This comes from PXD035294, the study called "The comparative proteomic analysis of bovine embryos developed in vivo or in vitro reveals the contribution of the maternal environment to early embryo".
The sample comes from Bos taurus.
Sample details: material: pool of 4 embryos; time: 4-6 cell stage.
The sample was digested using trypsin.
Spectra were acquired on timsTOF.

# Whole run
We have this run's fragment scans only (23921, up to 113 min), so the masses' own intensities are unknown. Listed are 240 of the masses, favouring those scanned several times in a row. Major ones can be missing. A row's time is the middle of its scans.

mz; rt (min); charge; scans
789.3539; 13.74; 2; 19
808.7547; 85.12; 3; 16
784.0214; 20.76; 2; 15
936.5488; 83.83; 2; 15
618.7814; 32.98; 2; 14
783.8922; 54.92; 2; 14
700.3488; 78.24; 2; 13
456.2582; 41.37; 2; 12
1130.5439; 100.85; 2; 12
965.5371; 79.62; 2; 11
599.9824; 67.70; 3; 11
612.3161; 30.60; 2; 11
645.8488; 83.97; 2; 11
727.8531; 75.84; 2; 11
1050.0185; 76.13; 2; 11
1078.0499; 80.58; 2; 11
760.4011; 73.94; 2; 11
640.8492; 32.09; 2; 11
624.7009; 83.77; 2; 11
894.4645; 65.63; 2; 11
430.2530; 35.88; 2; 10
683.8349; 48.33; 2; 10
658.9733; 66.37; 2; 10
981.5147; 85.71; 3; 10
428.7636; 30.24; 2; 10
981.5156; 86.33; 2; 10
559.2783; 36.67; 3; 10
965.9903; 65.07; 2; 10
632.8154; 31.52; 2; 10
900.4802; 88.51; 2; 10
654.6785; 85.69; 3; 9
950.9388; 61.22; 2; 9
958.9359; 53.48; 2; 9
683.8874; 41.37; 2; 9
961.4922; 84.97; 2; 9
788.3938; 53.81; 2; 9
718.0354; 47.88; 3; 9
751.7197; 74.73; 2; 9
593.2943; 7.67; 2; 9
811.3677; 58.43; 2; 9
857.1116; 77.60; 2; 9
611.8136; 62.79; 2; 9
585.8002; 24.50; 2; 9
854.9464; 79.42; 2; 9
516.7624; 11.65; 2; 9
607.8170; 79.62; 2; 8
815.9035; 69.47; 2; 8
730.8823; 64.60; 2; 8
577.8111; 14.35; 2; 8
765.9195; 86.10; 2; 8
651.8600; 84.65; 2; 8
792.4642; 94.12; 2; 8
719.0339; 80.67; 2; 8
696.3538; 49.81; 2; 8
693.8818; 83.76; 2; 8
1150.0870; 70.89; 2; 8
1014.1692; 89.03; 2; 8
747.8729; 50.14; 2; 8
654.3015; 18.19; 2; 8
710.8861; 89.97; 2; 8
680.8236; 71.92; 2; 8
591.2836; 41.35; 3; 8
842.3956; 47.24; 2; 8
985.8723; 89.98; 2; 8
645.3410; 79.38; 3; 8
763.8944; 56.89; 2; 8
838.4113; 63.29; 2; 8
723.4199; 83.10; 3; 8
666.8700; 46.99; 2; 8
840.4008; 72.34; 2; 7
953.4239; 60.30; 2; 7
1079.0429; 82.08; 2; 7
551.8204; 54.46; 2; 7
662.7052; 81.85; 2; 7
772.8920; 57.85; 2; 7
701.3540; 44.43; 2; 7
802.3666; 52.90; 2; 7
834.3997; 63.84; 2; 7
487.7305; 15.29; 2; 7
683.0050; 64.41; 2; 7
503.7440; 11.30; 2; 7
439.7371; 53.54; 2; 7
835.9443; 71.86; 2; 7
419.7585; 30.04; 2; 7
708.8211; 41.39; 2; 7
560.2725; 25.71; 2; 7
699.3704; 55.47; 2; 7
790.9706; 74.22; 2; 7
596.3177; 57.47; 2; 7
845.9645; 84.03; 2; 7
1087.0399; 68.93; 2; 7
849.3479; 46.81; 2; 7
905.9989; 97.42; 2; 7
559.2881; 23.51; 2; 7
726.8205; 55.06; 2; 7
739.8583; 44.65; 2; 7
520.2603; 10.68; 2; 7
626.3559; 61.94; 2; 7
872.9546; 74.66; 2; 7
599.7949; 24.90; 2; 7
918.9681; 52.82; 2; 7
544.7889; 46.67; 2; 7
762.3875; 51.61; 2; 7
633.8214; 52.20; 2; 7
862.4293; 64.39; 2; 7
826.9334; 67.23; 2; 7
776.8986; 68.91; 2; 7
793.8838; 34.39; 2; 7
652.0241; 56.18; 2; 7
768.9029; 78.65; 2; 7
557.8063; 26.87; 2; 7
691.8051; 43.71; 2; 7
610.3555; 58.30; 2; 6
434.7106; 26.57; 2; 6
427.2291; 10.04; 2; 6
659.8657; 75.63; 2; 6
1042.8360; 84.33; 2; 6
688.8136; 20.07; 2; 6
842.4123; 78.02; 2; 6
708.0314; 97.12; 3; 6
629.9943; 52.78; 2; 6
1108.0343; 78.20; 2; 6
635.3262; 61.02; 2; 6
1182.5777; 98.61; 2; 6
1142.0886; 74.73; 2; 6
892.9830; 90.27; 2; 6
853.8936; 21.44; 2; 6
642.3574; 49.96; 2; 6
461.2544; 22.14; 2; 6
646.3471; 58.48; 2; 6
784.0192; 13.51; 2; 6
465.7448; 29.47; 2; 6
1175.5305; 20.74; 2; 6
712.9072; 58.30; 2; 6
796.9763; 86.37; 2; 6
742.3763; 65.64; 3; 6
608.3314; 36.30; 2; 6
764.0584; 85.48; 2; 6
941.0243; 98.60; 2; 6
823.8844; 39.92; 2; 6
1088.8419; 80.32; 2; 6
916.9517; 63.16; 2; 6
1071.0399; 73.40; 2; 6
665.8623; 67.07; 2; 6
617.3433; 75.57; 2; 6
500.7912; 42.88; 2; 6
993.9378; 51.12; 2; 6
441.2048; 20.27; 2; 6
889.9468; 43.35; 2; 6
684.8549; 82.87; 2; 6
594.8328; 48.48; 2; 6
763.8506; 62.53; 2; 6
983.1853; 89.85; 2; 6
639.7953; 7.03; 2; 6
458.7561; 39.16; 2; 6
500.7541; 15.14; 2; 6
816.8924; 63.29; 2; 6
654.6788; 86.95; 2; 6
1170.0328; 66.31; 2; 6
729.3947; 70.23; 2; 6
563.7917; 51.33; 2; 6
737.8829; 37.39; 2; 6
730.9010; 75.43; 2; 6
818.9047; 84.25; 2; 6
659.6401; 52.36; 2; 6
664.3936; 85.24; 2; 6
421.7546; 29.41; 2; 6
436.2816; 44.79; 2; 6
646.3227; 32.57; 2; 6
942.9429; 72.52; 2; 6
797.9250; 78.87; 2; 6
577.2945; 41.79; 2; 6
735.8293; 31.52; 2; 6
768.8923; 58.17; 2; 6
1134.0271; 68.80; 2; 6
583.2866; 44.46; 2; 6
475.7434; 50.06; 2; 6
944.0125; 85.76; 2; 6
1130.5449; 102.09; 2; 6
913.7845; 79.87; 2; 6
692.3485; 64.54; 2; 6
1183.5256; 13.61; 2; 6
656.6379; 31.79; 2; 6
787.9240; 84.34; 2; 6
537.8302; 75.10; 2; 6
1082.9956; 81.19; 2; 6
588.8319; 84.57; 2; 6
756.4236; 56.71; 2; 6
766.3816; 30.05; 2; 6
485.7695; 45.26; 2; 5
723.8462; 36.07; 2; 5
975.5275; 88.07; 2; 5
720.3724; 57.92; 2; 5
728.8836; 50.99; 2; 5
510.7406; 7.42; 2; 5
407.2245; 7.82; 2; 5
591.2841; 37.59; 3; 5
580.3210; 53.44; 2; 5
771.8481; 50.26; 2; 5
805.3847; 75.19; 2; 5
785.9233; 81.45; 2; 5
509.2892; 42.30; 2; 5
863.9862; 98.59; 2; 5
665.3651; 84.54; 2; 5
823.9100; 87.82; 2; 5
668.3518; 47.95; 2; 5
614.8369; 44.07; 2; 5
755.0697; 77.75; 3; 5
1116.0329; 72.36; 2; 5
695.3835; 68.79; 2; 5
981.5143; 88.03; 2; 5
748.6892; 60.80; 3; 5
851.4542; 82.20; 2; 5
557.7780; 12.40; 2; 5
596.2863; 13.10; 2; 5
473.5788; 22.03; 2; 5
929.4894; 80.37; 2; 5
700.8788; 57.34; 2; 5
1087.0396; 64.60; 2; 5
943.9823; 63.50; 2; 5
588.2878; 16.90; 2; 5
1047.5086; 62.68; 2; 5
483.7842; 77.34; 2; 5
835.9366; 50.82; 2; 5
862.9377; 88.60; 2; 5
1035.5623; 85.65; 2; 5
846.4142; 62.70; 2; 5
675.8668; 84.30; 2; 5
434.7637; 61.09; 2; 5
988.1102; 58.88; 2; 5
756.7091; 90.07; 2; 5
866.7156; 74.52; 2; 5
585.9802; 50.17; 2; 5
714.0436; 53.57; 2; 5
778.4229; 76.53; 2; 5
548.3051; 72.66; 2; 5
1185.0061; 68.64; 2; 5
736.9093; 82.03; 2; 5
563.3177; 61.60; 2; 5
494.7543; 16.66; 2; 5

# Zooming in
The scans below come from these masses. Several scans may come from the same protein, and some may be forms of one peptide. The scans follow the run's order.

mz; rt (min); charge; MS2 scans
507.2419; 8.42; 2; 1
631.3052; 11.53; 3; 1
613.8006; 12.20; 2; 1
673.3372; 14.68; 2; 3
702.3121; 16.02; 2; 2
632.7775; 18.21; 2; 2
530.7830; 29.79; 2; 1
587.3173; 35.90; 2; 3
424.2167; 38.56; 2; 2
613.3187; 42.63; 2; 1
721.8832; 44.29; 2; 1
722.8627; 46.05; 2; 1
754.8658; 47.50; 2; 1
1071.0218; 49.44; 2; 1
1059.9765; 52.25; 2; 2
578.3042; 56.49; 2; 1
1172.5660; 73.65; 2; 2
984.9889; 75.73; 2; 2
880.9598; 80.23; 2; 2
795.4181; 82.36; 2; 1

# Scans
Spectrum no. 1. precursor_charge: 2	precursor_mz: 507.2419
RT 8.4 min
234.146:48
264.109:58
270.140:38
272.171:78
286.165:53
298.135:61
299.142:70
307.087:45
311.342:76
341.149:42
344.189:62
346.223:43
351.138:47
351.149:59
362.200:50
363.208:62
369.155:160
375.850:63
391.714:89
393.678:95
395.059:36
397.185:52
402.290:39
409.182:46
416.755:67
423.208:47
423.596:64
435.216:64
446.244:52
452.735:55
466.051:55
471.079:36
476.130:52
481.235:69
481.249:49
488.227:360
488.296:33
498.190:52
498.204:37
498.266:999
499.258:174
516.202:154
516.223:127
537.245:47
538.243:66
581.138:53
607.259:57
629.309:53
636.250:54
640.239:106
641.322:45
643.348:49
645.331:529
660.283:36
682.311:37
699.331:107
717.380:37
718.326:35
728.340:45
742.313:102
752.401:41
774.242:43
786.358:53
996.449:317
Best candidate: SGSHFPEPR
Estimated probability: 99%
Protein: Wee1-like protein kinase (WEE2, A0AAA9TMY2)
Fragment ions: 272.171 (y2+) | 498.266 (y4+) | 645.331 (y5+) | 435.216 (y7++) | 369.155 (b4+) | 516.223 (b5+) | 742.313 (b7+) | 481.235 (y4-NH3+) | 351.138 (b4-H2O+) | 498.204 (b5-H2O+) | 298.135 (b6-H2O++) | 488.227 (a5+)

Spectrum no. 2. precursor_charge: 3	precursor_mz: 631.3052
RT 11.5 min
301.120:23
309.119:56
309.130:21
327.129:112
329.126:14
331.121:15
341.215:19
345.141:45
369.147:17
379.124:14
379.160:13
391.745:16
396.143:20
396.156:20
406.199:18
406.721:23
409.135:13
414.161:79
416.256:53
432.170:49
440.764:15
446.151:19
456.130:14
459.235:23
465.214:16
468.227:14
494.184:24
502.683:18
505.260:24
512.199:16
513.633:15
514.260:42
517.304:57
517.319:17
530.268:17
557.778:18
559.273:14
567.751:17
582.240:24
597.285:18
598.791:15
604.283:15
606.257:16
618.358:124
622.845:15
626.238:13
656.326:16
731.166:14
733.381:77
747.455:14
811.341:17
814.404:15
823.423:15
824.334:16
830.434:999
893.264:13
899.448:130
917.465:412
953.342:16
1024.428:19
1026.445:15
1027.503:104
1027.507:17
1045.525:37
Best candidate: unassigned

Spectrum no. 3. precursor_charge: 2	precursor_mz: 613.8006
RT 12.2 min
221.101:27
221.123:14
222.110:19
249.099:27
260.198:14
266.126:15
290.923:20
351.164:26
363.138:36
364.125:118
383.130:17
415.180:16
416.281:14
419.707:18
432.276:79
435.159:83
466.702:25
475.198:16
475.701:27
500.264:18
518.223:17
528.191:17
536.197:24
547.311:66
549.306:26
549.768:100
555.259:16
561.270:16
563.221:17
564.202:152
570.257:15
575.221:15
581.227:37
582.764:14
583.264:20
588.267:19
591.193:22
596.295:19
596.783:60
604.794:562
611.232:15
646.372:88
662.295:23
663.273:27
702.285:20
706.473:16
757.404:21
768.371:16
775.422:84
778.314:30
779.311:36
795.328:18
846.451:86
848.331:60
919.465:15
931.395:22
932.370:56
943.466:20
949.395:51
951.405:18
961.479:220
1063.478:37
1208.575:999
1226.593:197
Best candidate: QHDAEVDATLK
Estimated probability: 99%
Protein: Collagen alpha-1(II) chain (COL2A1, P02459)
Fragment ions: 260.198 (y2+) | 432.276 (y4+) | 547.311 (y5+) | 646.372 (y6+) | 775.422 (y7+) | 846.451 (y8+) | 961.479 (y9+) | 549.768 (y10++) | 266.126 (b2+) | 581.227 (b5+) | 795.328 (b7+) | 757.404 (y7-H2O+) | 943.466 (y9-H2O+) | 249.099 (b2-NH3+) | 363.138 (b3-H2O+) | 364.125 (b3-NH3+) | 435.159 (b4-NH3+) | 563.221 (b5-H2O+) | 564.202 (b5-NH3+) | 662.295 (b6-H2O+) | 663.273 (b6-NH3+) | 778.314 (b7-NH3+) | 949.395 (b9-H2O+) | 475.198 (b9-H2O++) | 475.701 (b9-NH3++) | 1063.478 (b10-NH3+) | 604.794 (p-H2O++) | 1226.593 (p+) | 415.180 (int DAEV)

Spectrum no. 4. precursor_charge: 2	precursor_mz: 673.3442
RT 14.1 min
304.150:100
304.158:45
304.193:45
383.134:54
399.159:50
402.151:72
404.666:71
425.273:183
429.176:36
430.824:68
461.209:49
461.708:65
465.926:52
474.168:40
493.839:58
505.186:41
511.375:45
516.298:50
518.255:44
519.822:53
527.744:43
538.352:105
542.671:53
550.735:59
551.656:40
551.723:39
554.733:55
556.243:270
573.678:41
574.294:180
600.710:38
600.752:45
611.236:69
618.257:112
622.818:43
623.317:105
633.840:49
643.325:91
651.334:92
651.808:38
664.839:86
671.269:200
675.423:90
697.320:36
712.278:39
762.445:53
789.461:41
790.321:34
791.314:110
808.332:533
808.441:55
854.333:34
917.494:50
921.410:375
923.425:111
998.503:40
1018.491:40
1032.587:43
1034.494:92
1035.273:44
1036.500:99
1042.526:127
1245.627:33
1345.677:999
Best candidate: TPILLHDHDER
Estimated probability: 99%
Protein: N-acyl-aliphatic-L-amino acid amidohydrolase (ACY1, F1MR63)
Fragment ions: 304.158 (y2+) | 556.243 (y4+) | 671.269 (y5+) | 808.332 (y6+) | 404.666 (y6++) | 921.410 (y7+) | 461.209 (y7++) | 1034.494 (y8+) | 574.294 (y9++) | 622.818 (y10++) | 425.273 (b4+) | 538.352 (b5+) | 1042.526 (b9+) | 790.321 (y6-H2O+) | 1345.677 (p+)

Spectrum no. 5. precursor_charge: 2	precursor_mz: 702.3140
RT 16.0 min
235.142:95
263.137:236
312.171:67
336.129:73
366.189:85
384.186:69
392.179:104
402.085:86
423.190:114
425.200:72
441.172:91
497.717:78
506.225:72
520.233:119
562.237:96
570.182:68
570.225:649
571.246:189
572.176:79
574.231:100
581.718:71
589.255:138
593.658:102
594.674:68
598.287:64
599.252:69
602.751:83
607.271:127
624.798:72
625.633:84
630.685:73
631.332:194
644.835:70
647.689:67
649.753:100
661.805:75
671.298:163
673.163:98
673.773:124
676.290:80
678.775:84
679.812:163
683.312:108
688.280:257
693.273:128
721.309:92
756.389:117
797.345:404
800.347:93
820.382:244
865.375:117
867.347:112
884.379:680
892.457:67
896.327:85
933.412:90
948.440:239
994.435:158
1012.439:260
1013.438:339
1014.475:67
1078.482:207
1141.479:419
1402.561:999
Best candidate: YVEQSNLM[Oxidation]M[Oxidation]EK
Estimated probability: 99%
Protein: peptidylprolyl isomerase (FKBP15, A0AAA9TG77)
Fragment ions: 423.190 (y3+) | 570.225 (y4+) | 683.312 (y5+) | 797.345 (y6+) | 884.379 (y7+) | 1012.439 (y8+) | 1141.479 (y9+) | 571.246 (y9++) | 263.137 (b2+) | 392.179 (b3+) | 520.233 (b4+) | 607.271 (b5+) | 721.309 (b6+) | 506.225 (y4-CH4SO+) | 820.382 (y7-CH4SO+) | 867.347 (y7-NH3+) | 948.440 (y8-CH4SO+) | 994.435 (y8-H2O+) | 497.717 (y8-H2O++) | 562.237 (y9-H2O++) | 589.255 (b5-H2O+) | 235.142 (a2+)

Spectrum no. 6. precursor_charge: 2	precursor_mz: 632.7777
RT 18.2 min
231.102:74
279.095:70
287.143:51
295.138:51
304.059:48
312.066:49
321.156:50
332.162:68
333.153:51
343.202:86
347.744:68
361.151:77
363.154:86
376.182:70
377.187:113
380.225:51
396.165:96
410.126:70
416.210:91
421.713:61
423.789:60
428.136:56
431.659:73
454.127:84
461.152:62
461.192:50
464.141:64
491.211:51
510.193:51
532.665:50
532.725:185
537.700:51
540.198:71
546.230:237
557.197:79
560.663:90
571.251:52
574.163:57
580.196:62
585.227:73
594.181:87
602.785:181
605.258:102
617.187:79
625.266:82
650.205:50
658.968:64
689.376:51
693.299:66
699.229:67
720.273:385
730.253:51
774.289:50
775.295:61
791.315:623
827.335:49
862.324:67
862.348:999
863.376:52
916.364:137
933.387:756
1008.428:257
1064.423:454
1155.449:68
Best candidate: SLMAAADNDGDGK
Estimated probability: 99%
Protein: Parvalbumin (OCM, A0AAA9S2U4)
Fragment ions: 376.182 (y4+) | 491.211 (y5+) | 605.258 (y6+) | 720.273 (y7+) | 791.315 (y8+) | 396.165 (y8++) | 862.348 (y9+) | 933.387 (y10+) | 1064.423 (y11+) | 532.725 (y11++) | 332.162 (b3+) | 774.289 (y8-NH3+) | 916.364 (y10-NH3+)

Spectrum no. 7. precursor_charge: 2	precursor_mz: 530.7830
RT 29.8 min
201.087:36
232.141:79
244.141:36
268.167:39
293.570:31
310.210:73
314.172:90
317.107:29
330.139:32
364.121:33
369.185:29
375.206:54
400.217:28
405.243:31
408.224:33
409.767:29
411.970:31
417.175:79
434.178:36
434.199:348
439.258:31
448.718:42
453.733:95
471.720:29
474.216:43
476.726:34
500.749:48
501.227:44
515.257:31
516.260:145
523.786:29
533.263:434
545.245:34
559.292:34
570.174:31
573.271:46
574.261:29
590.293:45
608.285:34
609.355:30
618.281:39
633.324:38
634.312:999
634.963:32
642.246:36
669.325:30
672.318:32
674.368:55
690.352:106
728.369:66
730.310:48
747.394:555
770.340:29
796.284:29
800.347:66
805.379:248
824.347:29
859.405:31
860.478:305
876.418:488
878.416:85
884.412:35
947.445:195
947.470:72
Best candidate: AEIITVSDGR
Estimated probability: 99%
Protein: Vacuolar protein-sorting-associated protein 25 (VPS25, Q5E9A6)
Fragment ions: 232.141 (y2+) | 434.199 (y4+) | 533.263 (y5+) | 634.312 (y6+) | 747.394 (y7+) | 860.478 (y8+) | 201.087 (b2+) | 314.172 (b3+) | 330.139 (y3-NH3+) | 417.175 (y4-NH3+) | 515.257 (y5-H2O+) | 609.355 (b6-H2O+)

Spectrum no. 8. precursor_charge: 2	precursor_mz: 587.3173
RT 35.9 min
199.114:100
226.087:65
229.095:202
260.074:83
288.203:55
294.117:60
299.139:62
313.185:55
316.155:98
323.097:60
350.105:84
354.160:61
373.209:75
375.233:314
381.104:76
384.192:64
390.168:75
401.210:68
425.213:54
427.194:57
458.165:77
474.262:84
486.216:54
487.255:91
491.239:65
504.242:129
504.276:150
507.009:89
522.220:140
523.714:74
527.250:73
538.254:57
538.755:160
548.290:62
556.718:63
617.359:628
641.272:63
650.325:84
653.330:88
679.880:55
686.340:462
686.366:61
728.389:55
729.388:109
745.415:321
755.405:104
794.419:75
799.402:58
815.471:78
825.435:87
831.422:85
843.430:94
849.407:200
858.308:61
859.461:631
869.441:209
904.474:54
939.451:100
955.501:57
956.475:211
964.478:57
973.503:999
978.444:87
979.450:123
Best candidate: SLNNQIESLR
Estimated probability: 99%
Protein: Collagen alpha-1(II) chain (COL2A1, P02459)
Fragment ions: 288.203 (y2+) | 375.233 (y3+) | 504.276 (y4+) | 617.359 (y5+) | 745.415 (y6+) | 373.209 (y6++) | 859.461 (y7+) | 973.503 (y8+) | 487.255 (y8++) | 728.389 (y6-NH3+) | 955.501 (y8-H2O+) | 956.475 (y8-NH3+) | 653.330 (b6-NH3+)

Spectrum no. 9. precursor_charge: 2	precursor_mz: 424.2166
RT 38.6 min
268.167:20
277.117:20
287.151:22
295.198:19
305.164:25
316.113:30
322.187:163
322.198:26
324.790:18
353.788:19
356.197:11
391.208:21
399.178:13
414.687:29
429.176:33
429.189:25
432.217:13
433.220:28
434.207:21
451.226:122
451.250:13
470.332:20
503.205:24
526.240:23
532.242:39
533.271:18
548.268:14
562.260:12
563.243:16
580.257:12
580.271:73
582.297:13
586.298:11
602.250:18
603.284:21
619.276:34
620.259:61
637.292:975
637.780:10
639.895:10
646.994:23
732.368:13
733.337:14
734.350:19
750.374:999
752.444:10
Best candidate: LPGEEFR
Estimated probability: 99%
Protein: RNA binding motif protein 12B (RBM12B, A0ABI0NWG1)
Fragment ions: 322.187 (y2+) | 451.226 (y3+) | 580.271 (y4+) | 637.292 (y5+) | 734.350 (y6+) | 268.167 (b3+) | 526.240 (b5+) | 305.164 (y2-NH3+) | 433.220 (y3-H2O+) | 434.207 (y3-NH3+) | 562.260 (y4-H2O+) | 563.243 (y4-NH3+) | 619.276 (y5-H2O+) | 620.259 (y5-NH3+) | 277.117 (int EF) | 316.113 (int GEE)

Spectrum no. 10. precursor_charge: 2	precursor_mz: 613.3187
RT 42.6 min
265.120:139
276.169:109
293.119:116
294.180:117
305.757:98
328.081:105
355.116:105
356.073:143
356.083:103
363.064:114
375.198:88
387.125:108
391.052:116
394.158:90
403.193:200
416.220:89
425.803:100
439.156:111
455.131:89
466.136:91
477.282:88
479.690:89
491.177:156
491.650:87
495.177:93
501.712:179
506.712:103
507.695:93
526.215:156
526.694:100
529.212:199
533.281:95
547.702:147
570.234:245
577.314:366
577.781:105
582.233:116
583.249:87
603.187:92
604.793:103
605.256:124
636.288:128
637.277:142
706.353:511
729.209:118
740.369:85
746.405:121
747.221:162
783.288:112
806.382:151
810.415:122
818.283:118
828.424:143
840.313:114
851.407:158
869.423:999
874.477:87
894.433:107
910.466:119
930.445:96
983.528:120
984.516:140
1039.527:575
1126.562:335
Best candidate: VSGLYETLESK
Estimated probability: 99%
Protein: Dimethylglycine dehydrogenase (DMGDH, F1MDJ6)
Fragment ions: 577.314 (y5+) | 706.353 (y6+) | 869.423 (y7+) | 1039.527 (y9+) | 1126.562 (y10+) | 851.407 (y7-H2O+) | 394.158 (int YET)

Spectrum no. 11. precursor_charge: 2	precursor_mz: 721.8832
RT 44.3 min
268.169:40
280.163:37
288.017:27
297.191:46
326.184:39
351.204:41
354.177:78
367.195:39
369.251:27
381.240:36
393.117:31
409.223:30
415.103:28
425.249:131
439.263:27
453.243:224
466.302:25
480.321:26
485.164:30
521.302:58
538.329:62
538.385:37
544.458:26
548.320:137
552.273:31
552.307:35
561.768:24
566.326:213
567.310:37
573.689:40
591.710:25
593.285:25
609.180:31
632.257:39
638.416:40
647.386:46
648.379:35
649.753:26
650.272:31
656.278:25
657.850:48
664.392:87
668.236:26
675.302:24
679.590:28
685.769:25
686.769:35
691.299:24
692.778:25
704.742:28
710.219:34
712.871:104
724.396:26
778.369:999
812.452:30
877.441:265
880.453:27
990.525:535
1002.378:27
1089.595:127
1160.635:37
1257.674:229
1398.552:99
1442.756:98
Best candidate: GAGPAVLVPEQGGYK
Estimated probability: 99%
Protein: TNF receptor-associated factor (TRAF3, E1BBH2)
Fragment ions: 367.195 (y3+) | 552.273 (y5+) | 778.369 (y7+) | 877.441 (y8+) | 990.525 (y9+) | 1089.595 (y10+) | 1160.635 (y11+) | 1257.674 (y12+) | 657.850 (y13++) | 354.177 (b5+) | 453.243 (b6+) | 566.326 (b7+) | 548.320 (b7-H2O+) | 647.386 (b8-H2O+) | 425.249 (a6+) | 538.329 (a7+) | 712.871 (p-H2O++) | 1442.756 (p+)

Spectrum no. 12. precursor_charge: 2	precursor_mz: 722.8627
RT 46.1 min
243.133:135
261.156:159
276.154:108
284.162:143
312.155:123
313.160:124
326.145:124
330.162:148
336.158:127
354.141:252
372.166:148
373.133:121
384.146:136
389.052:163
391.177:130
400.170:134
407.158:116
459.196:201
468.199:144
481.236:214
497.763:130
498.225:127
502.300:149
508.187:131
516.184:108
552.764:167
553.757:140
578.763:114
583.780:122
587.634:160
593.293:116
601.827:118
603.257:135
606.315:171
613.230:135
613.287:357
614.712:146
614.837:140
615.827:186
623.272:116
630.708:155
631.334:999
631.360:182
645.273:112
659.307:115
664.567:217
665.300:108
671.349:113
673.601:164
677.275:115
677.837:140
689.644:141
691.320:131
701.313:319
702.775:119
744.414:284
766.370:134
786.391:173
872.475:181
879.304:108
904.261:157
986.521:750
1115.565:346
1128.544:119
Best candidate: SELENQIEQLNK
Estimated probability: 99%
Protein: Centromere protein F (CENPF, A0AAA9SYD6)
Fragment ions: 261.156 (y2+) | 502.300 (y4+) | 631.334 (y5+) | 744.414 (y6+) | 872.475 (y7+) | 986.521 (y8+) | 1115.565 (y9+) | 614.837 (y10++) | 330.162 (b3+) | 701.313 (b6+) | 606.315 (y10-NH3++) | 312.155 (b3-H2O+)

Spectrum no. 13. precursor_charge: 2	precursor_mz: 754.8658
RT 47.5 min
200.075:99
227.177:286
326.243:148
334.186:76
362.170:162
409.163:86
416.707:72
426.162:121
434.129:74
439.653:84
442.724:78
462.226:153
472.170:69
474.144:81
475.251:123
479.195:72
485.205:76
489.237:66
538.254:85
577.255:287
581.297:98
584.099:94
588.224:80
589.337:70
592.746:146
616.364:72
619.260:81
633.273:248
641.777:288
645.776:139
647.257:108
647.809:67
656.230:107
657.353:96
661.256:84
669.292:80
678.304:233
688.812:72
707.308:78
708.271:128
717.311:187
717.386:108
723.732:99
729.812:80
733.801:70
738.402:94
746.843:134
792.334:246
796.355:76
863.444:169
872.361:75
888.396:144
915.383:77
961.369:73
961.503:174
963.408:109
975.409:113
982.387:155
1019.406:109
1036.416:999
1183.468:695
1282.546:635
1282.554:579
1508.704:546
Best candidate: IIVFDENTDEASR
Estimated probability: 99%
Protein: Mitotic checkpoint serine/threonine-protein kinase BUB1 beta (BUB1B, F1MWP1)
Fragment ions: 462.226 (y4+) | 577.255 (y5+) | 678.304 (y6+) | 792.334 (y7+) | 1036.416 (y9+) | 1183.468 (y10+) | 1282.554 (y11+) | 641.777 (y11++) | 227.177 (b2+) | 326.243 (b3+) | 717.386 (b6+) | 1019.406 (y9-NH3+) | 633.273 (y11-NH3++) | 362.170 (int VFD) | 475.251 (int IVFD)

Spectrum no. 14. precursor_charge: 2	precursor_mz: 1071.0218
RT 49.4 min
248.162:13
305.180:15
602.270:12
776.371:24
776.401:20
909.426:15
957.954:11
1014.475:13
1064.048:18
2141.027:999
Best candidate: IDSIEDHVNTAAVNVEEGTK
Estimated probability: 90%
Protein: Syntaxin-17 (STX17, Q5E9Y2)
Fragment ions: 248.162 (y2+) | 305.180 (y3+) | 776.371 (y7+) | 1014.475 (y19++) | 909.426 (b8+) | 2141.027 (p+)

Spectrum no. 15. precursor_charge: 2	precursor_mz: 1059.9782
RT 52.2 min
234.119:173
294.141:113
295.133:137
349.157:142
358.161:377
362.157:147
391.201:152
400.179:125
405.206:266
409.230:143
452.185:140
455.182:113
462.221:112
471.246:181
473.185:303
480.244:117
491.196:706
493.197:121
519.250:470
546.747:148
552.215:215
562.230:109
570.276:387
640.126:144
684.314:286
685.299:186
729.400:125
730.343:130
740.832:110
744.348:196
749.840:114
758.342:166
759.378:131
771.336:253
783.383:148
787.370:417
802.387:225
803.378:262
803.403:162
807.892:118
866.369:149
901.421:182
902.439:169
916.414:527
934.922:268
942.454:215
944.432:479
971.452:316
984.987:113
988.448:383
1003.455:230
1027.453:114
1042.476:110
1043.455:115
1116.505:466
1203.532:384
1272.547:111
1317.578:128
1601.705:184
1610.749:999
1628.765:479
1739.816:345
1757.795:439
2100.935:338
Best candidate: LYQGGPGGGGGSGASGGPTIEEVD
Estimated probability: 90%
Protein: Heat shock-related 70 kDa protein 2 (HSPA2, P34933)
Fragment ions: 362.157 (y3+) | 491.196 (y4+) | 802.387 (y7+) | 916.414 (y9+) | 1003.455 (y10+) | 405.206 (b3+) | 519.250 (b5+) | 730.343 (b8+) | 787.370 (b9+) | 901.421 (b11+) | 988.448 (b12+) | 1116.505 (b14+) | 1203.532 (b15+) | 1317.578 (b17+) | 1628.765 (b20+) | 1757.795 (b21+) | 473.185 (y4-H2O+) | 1027.453 (b13-H2O+) | 1610.749 (b20-H2O+) | 1739.816 (b21-H2O+) | 759.378 (a9+) | 358.161 (int EEV) | 471.246 (int IEEV) | 570.276 (int PTIEE)

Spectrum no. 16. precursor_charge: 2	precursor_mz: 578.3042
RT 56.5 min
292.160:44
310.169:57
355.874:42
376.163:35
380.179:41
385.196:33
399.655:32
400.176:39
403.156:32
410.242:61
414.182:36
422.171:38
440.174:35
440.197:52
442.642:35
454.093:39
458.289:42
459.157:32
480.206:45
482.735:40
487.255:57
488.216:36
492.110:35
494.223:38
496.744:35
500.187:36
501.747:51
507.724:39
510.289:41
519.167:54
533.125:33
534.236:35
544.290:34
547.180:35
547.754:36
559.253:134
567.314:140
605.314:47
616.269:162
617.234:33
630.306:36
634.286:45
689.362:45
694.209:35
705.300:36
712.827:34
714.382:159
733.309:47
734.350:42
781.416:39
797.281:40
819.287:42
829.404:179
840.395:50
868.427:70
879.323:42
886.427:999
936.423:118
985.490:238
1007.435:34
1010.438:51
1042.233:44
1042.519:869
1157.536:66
Best candidate: IGVGDFGTVYK
Estimated probability: 99%
Protein: Wee1-like protein kinase (WEE2, A0AAA9TMY2)
Fragment ions: 510.289 (y4+) | 567.314 (y5+) | 714.382 (y6+) | 829.404 (y7+) | 886.427 (y8+) | 985.490 (y9+) | 1042.519 (y10+) | 868.427 (y8-H2O+)

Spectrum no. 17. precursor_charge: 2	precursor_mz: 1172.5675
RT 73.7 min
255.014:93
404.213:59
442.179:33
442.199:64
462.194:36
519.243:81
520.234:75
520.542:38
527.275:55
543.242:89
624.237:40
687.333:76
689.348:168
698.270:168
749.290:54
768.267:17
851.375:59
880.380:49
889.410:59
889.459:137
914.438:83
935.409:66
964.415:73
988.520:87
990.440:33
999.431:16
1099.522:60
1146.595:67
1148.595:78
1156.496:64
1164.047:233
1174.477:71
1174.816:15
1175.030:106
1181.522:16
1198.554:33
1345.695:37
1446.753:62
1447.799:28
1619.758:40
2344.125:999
Best candidate: EANYYGSLTQAGTVSLGLDAEGK
Estimated probability: 90%
Protein: Inositol-3-phosphate synthase 1 (ISYNA1, Q2NL29)
Fragment ions: 404.213 (y4+) | 519.243 (y5+) | 689.348 (y7+) | 889.459 (y9+) | 988.520 (y10+) | 1146.595 (y12+) | 1345.695 (y14+) | 1446.753 (y15+) | 698.270 (b6+) | 999.431 (b9+) | 1198.554 (b11+) | 1099.522 (y22-NH3++) | 624.237 (b5-NH3+) | 880.380 (b8-H2O+) | 1181.522 (b11-NH3+) | 1164.047 (p-NH3++) | 2344.125 (p+)

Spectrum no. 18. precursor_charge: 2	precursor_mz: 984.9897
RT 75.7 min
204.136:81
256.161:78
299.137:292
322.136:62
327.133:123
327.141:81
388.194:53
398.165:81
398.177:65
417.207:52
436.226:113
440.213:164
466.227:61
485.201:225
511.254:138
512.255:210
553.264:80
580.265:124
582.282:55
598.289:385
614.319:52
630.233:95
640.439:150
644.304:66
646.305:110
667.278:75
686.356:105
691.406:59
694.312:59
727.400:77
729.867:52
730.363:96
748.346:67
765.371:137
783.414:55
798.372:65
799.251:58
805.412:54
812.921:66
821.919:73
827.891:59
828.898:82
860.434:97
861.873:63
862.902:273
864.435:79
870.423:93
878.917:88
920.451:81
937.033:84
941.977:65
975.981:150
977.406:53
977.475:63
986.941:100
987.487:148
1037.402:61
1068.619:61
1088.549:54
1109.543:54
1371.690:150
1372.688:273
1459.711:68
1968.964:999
Best candidate: YYIASPSVLDITAEDPSK
Estimated probability: 90%
Protein: Histone acetyltransferase type B catalytic subunit (HAT1, A0A3S5ZPM2)
Fragment ions: 646.305 (y6+) | 860.434 (y8+) | 1088.549 (y10+) | 1371.690 (y13+) | 686.356 (y13++) | 729.867 (y14++) | 821.919 (y16++) | 327.133 (b2+) | 440.213 (b3+) | 511.254 (b4+) | 598.289 (b5+) | 1109.543 (b10+) | 812.921 (y16-H2O++) | 299.137 (a2+) | 975.981 (p-H2O++) | 1968.964 (p+)

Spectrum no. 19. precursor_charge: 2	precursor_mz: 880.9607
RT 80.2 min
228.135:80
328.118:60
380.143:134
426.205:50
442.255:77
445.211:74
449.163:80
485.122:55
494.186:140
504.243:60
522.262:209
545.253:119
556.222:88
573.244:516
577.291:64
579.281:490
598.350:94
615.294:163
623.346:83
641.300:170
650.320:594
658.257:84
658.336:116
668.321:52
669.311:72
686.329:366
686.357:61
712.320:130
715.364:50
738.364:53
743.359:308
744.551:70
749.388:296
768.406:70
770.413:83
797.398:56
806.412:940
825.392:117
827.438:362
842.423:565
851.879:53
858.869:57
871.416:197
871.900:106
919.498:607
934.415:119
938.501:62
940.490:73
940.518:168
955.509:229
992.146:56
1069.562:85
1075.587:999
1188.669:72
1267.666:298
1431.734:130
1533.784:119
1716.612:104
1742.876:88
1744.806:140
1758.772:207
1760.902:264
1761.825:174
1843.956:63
Best candidate: NITDELGVLGVAGPYSR
Estimated probability: 99%
Protein: Dimethylglycine dehydrogenase (DMGDH, F1MDJ6)
Fragment ions: 522.262 (y4+) | 579.281 (y5+) | 650.320 (y6+) | 749.388 (y7+) | 806.412 (y8+) | 919.498 (y9+) | 1075.587 (y11+) | 1188.669 (y12+) | 1533.784 (y15+) | 228.135 (b2+) | 573.244 (b5+) | 686.329 (b6+) | 743.359 (b7+) | 842.423 (b8+) | 955.509 (b9+) | 426.205 (b4-H2O+) | 556.222 (b5-NH3+) | 668.321 (b6-H2O+) | 669.311 (b6-NH3+) | 825.392 (b8-NH3+) | 938.501 (b9-NH3+) | 545.253 (a5+) | 658.336 (a6+) | 715.364 (a7+) | 1760.902 (p+)
Likely co-fragmented peptide: YDTNPTELGFTSFIR/2 at m/z 880.93, with 380.143 (b3+) | 494.186 (b4+) | 623.346 (y5+) | 770.413 (y6+) | 827.438 (y7+) | 934.415 (b8+) | 940.518 (y8+) | 1069.562 (y9+) | 1267.666 (y11+)

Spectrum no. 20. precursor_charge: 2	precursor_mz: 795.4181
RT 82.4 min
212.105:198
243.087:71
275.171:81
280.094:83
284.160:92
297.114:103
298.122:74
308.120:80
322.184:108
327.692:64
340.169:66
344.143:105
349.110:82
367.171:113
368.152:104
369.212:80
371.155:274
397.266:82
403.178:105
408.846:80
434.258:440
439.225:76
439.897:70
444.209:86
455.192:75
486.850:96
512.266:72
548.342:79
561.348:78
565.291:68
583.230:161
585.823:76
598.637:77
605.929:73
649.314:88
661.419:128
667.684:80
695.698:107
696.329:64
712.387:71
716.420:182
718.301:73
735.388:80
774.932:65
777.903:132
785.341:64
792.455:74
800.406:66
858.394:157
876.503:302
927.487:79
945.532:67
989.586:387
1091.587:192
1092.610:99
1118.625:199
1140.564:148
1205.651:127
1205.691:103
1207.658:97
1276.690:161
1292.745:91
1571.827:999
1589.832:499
Best candidate: QGQASELDTLLSSLK
Estimated probability: 90%
Protein: Centromere protein F (CENPF, A0AAA9SYD6)
Fragment ions: 434.258 (y4+) | 876.503 (y8+) | 989.586 (y9+) | 1118.625 (y10+) | 1205.651 (y11+) | 1276.690 (y12+) | 297.114 (b3-NH3+) | 367.171 (b4-H2O+) | 368.152 (b4-NH3+) | 455.192 (b5-NH3+) | 696.329 (b7-H2O+) | 1589.832 (p+)

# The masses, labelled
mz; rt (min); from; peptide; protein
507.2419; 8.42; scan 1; SGSHFPEPR; WEE2
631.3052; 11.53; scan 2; no label; -
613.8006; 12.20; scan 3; QHDAEVDATLK; COL2A1
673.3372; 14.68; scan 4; TPILLHDHDER; ACY1
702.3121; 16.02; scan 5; YVEQSNLM[Oxidation]M[Oxidation]EK; FKBP15
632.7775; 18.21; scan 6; SLMAAADNDGDGK; OCM
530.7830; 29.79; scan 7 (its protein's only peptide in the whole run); AEIITVSDGR; VPS25 (rests on one peptide)
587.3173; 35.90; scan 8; SLNNQIESLR; COL2A1
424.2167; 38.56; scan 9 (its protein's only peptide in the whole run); LPGEEFR; RBM12B (rests on one peptide)
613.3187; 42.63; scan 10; VSGLYETLESK; DMGDH
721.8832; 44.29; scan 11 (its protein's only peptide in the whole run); GAGPAVLVPEQGGYK; TRAF3 (rests on one peptide)
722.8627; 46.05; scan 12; SELENQIEQLNK; CENPF
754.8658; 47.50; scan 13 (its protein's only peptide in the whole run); IIVFDENTDEASR; BUB1B (rests on one peptide)
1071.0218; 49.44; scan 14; IDSIEDHVNTAAVNVEEGTK; STX17
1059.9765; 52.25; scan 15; LYQGGPGGGGGSGASGGPTIEEVD; HSPA2
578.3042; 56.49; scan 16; IGVGDFGTVYK; WEE2
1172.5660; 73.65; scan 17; EANYYGSLTQAGTVSLGLDAEGK; ISYNA1
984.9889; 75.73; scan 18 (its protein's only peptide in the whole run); YYIASPSVLDITAEDPSK; HAT1 (rests on one peptide)
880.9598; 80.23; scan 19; NITDELGVLGVAGPYSR; DMGDH
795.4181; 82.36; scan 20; QGQASELDTLLSSLK; CENPF

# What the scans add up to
- Scans 1 and 16: 2 peptides of Wee1-like protein kinase (WEE2, A0AAA9TMY2). These scans cover residues 221-231 and 310-318 of its 566 residues.
- Scans 3 and 8: 2 peptides of Collagen alpha-1(II) chain (COL2A1, P02459). These scans cover residues 1250-1270 of its 1487 residues.
- Scans 10 and 19: 2 peptides of Dimethylglycine dehydrogenase (DMGDH, F1MDJ6). These scans cover residues 471-481 and 622-638 of its 899 residues.
- Scans 12 and 20: 2 peptides of Centromere protein F (CENPF, A0AAA9SYD6). These scans cover residues 2060-2071 and 2231-2245 of its 3304 residues.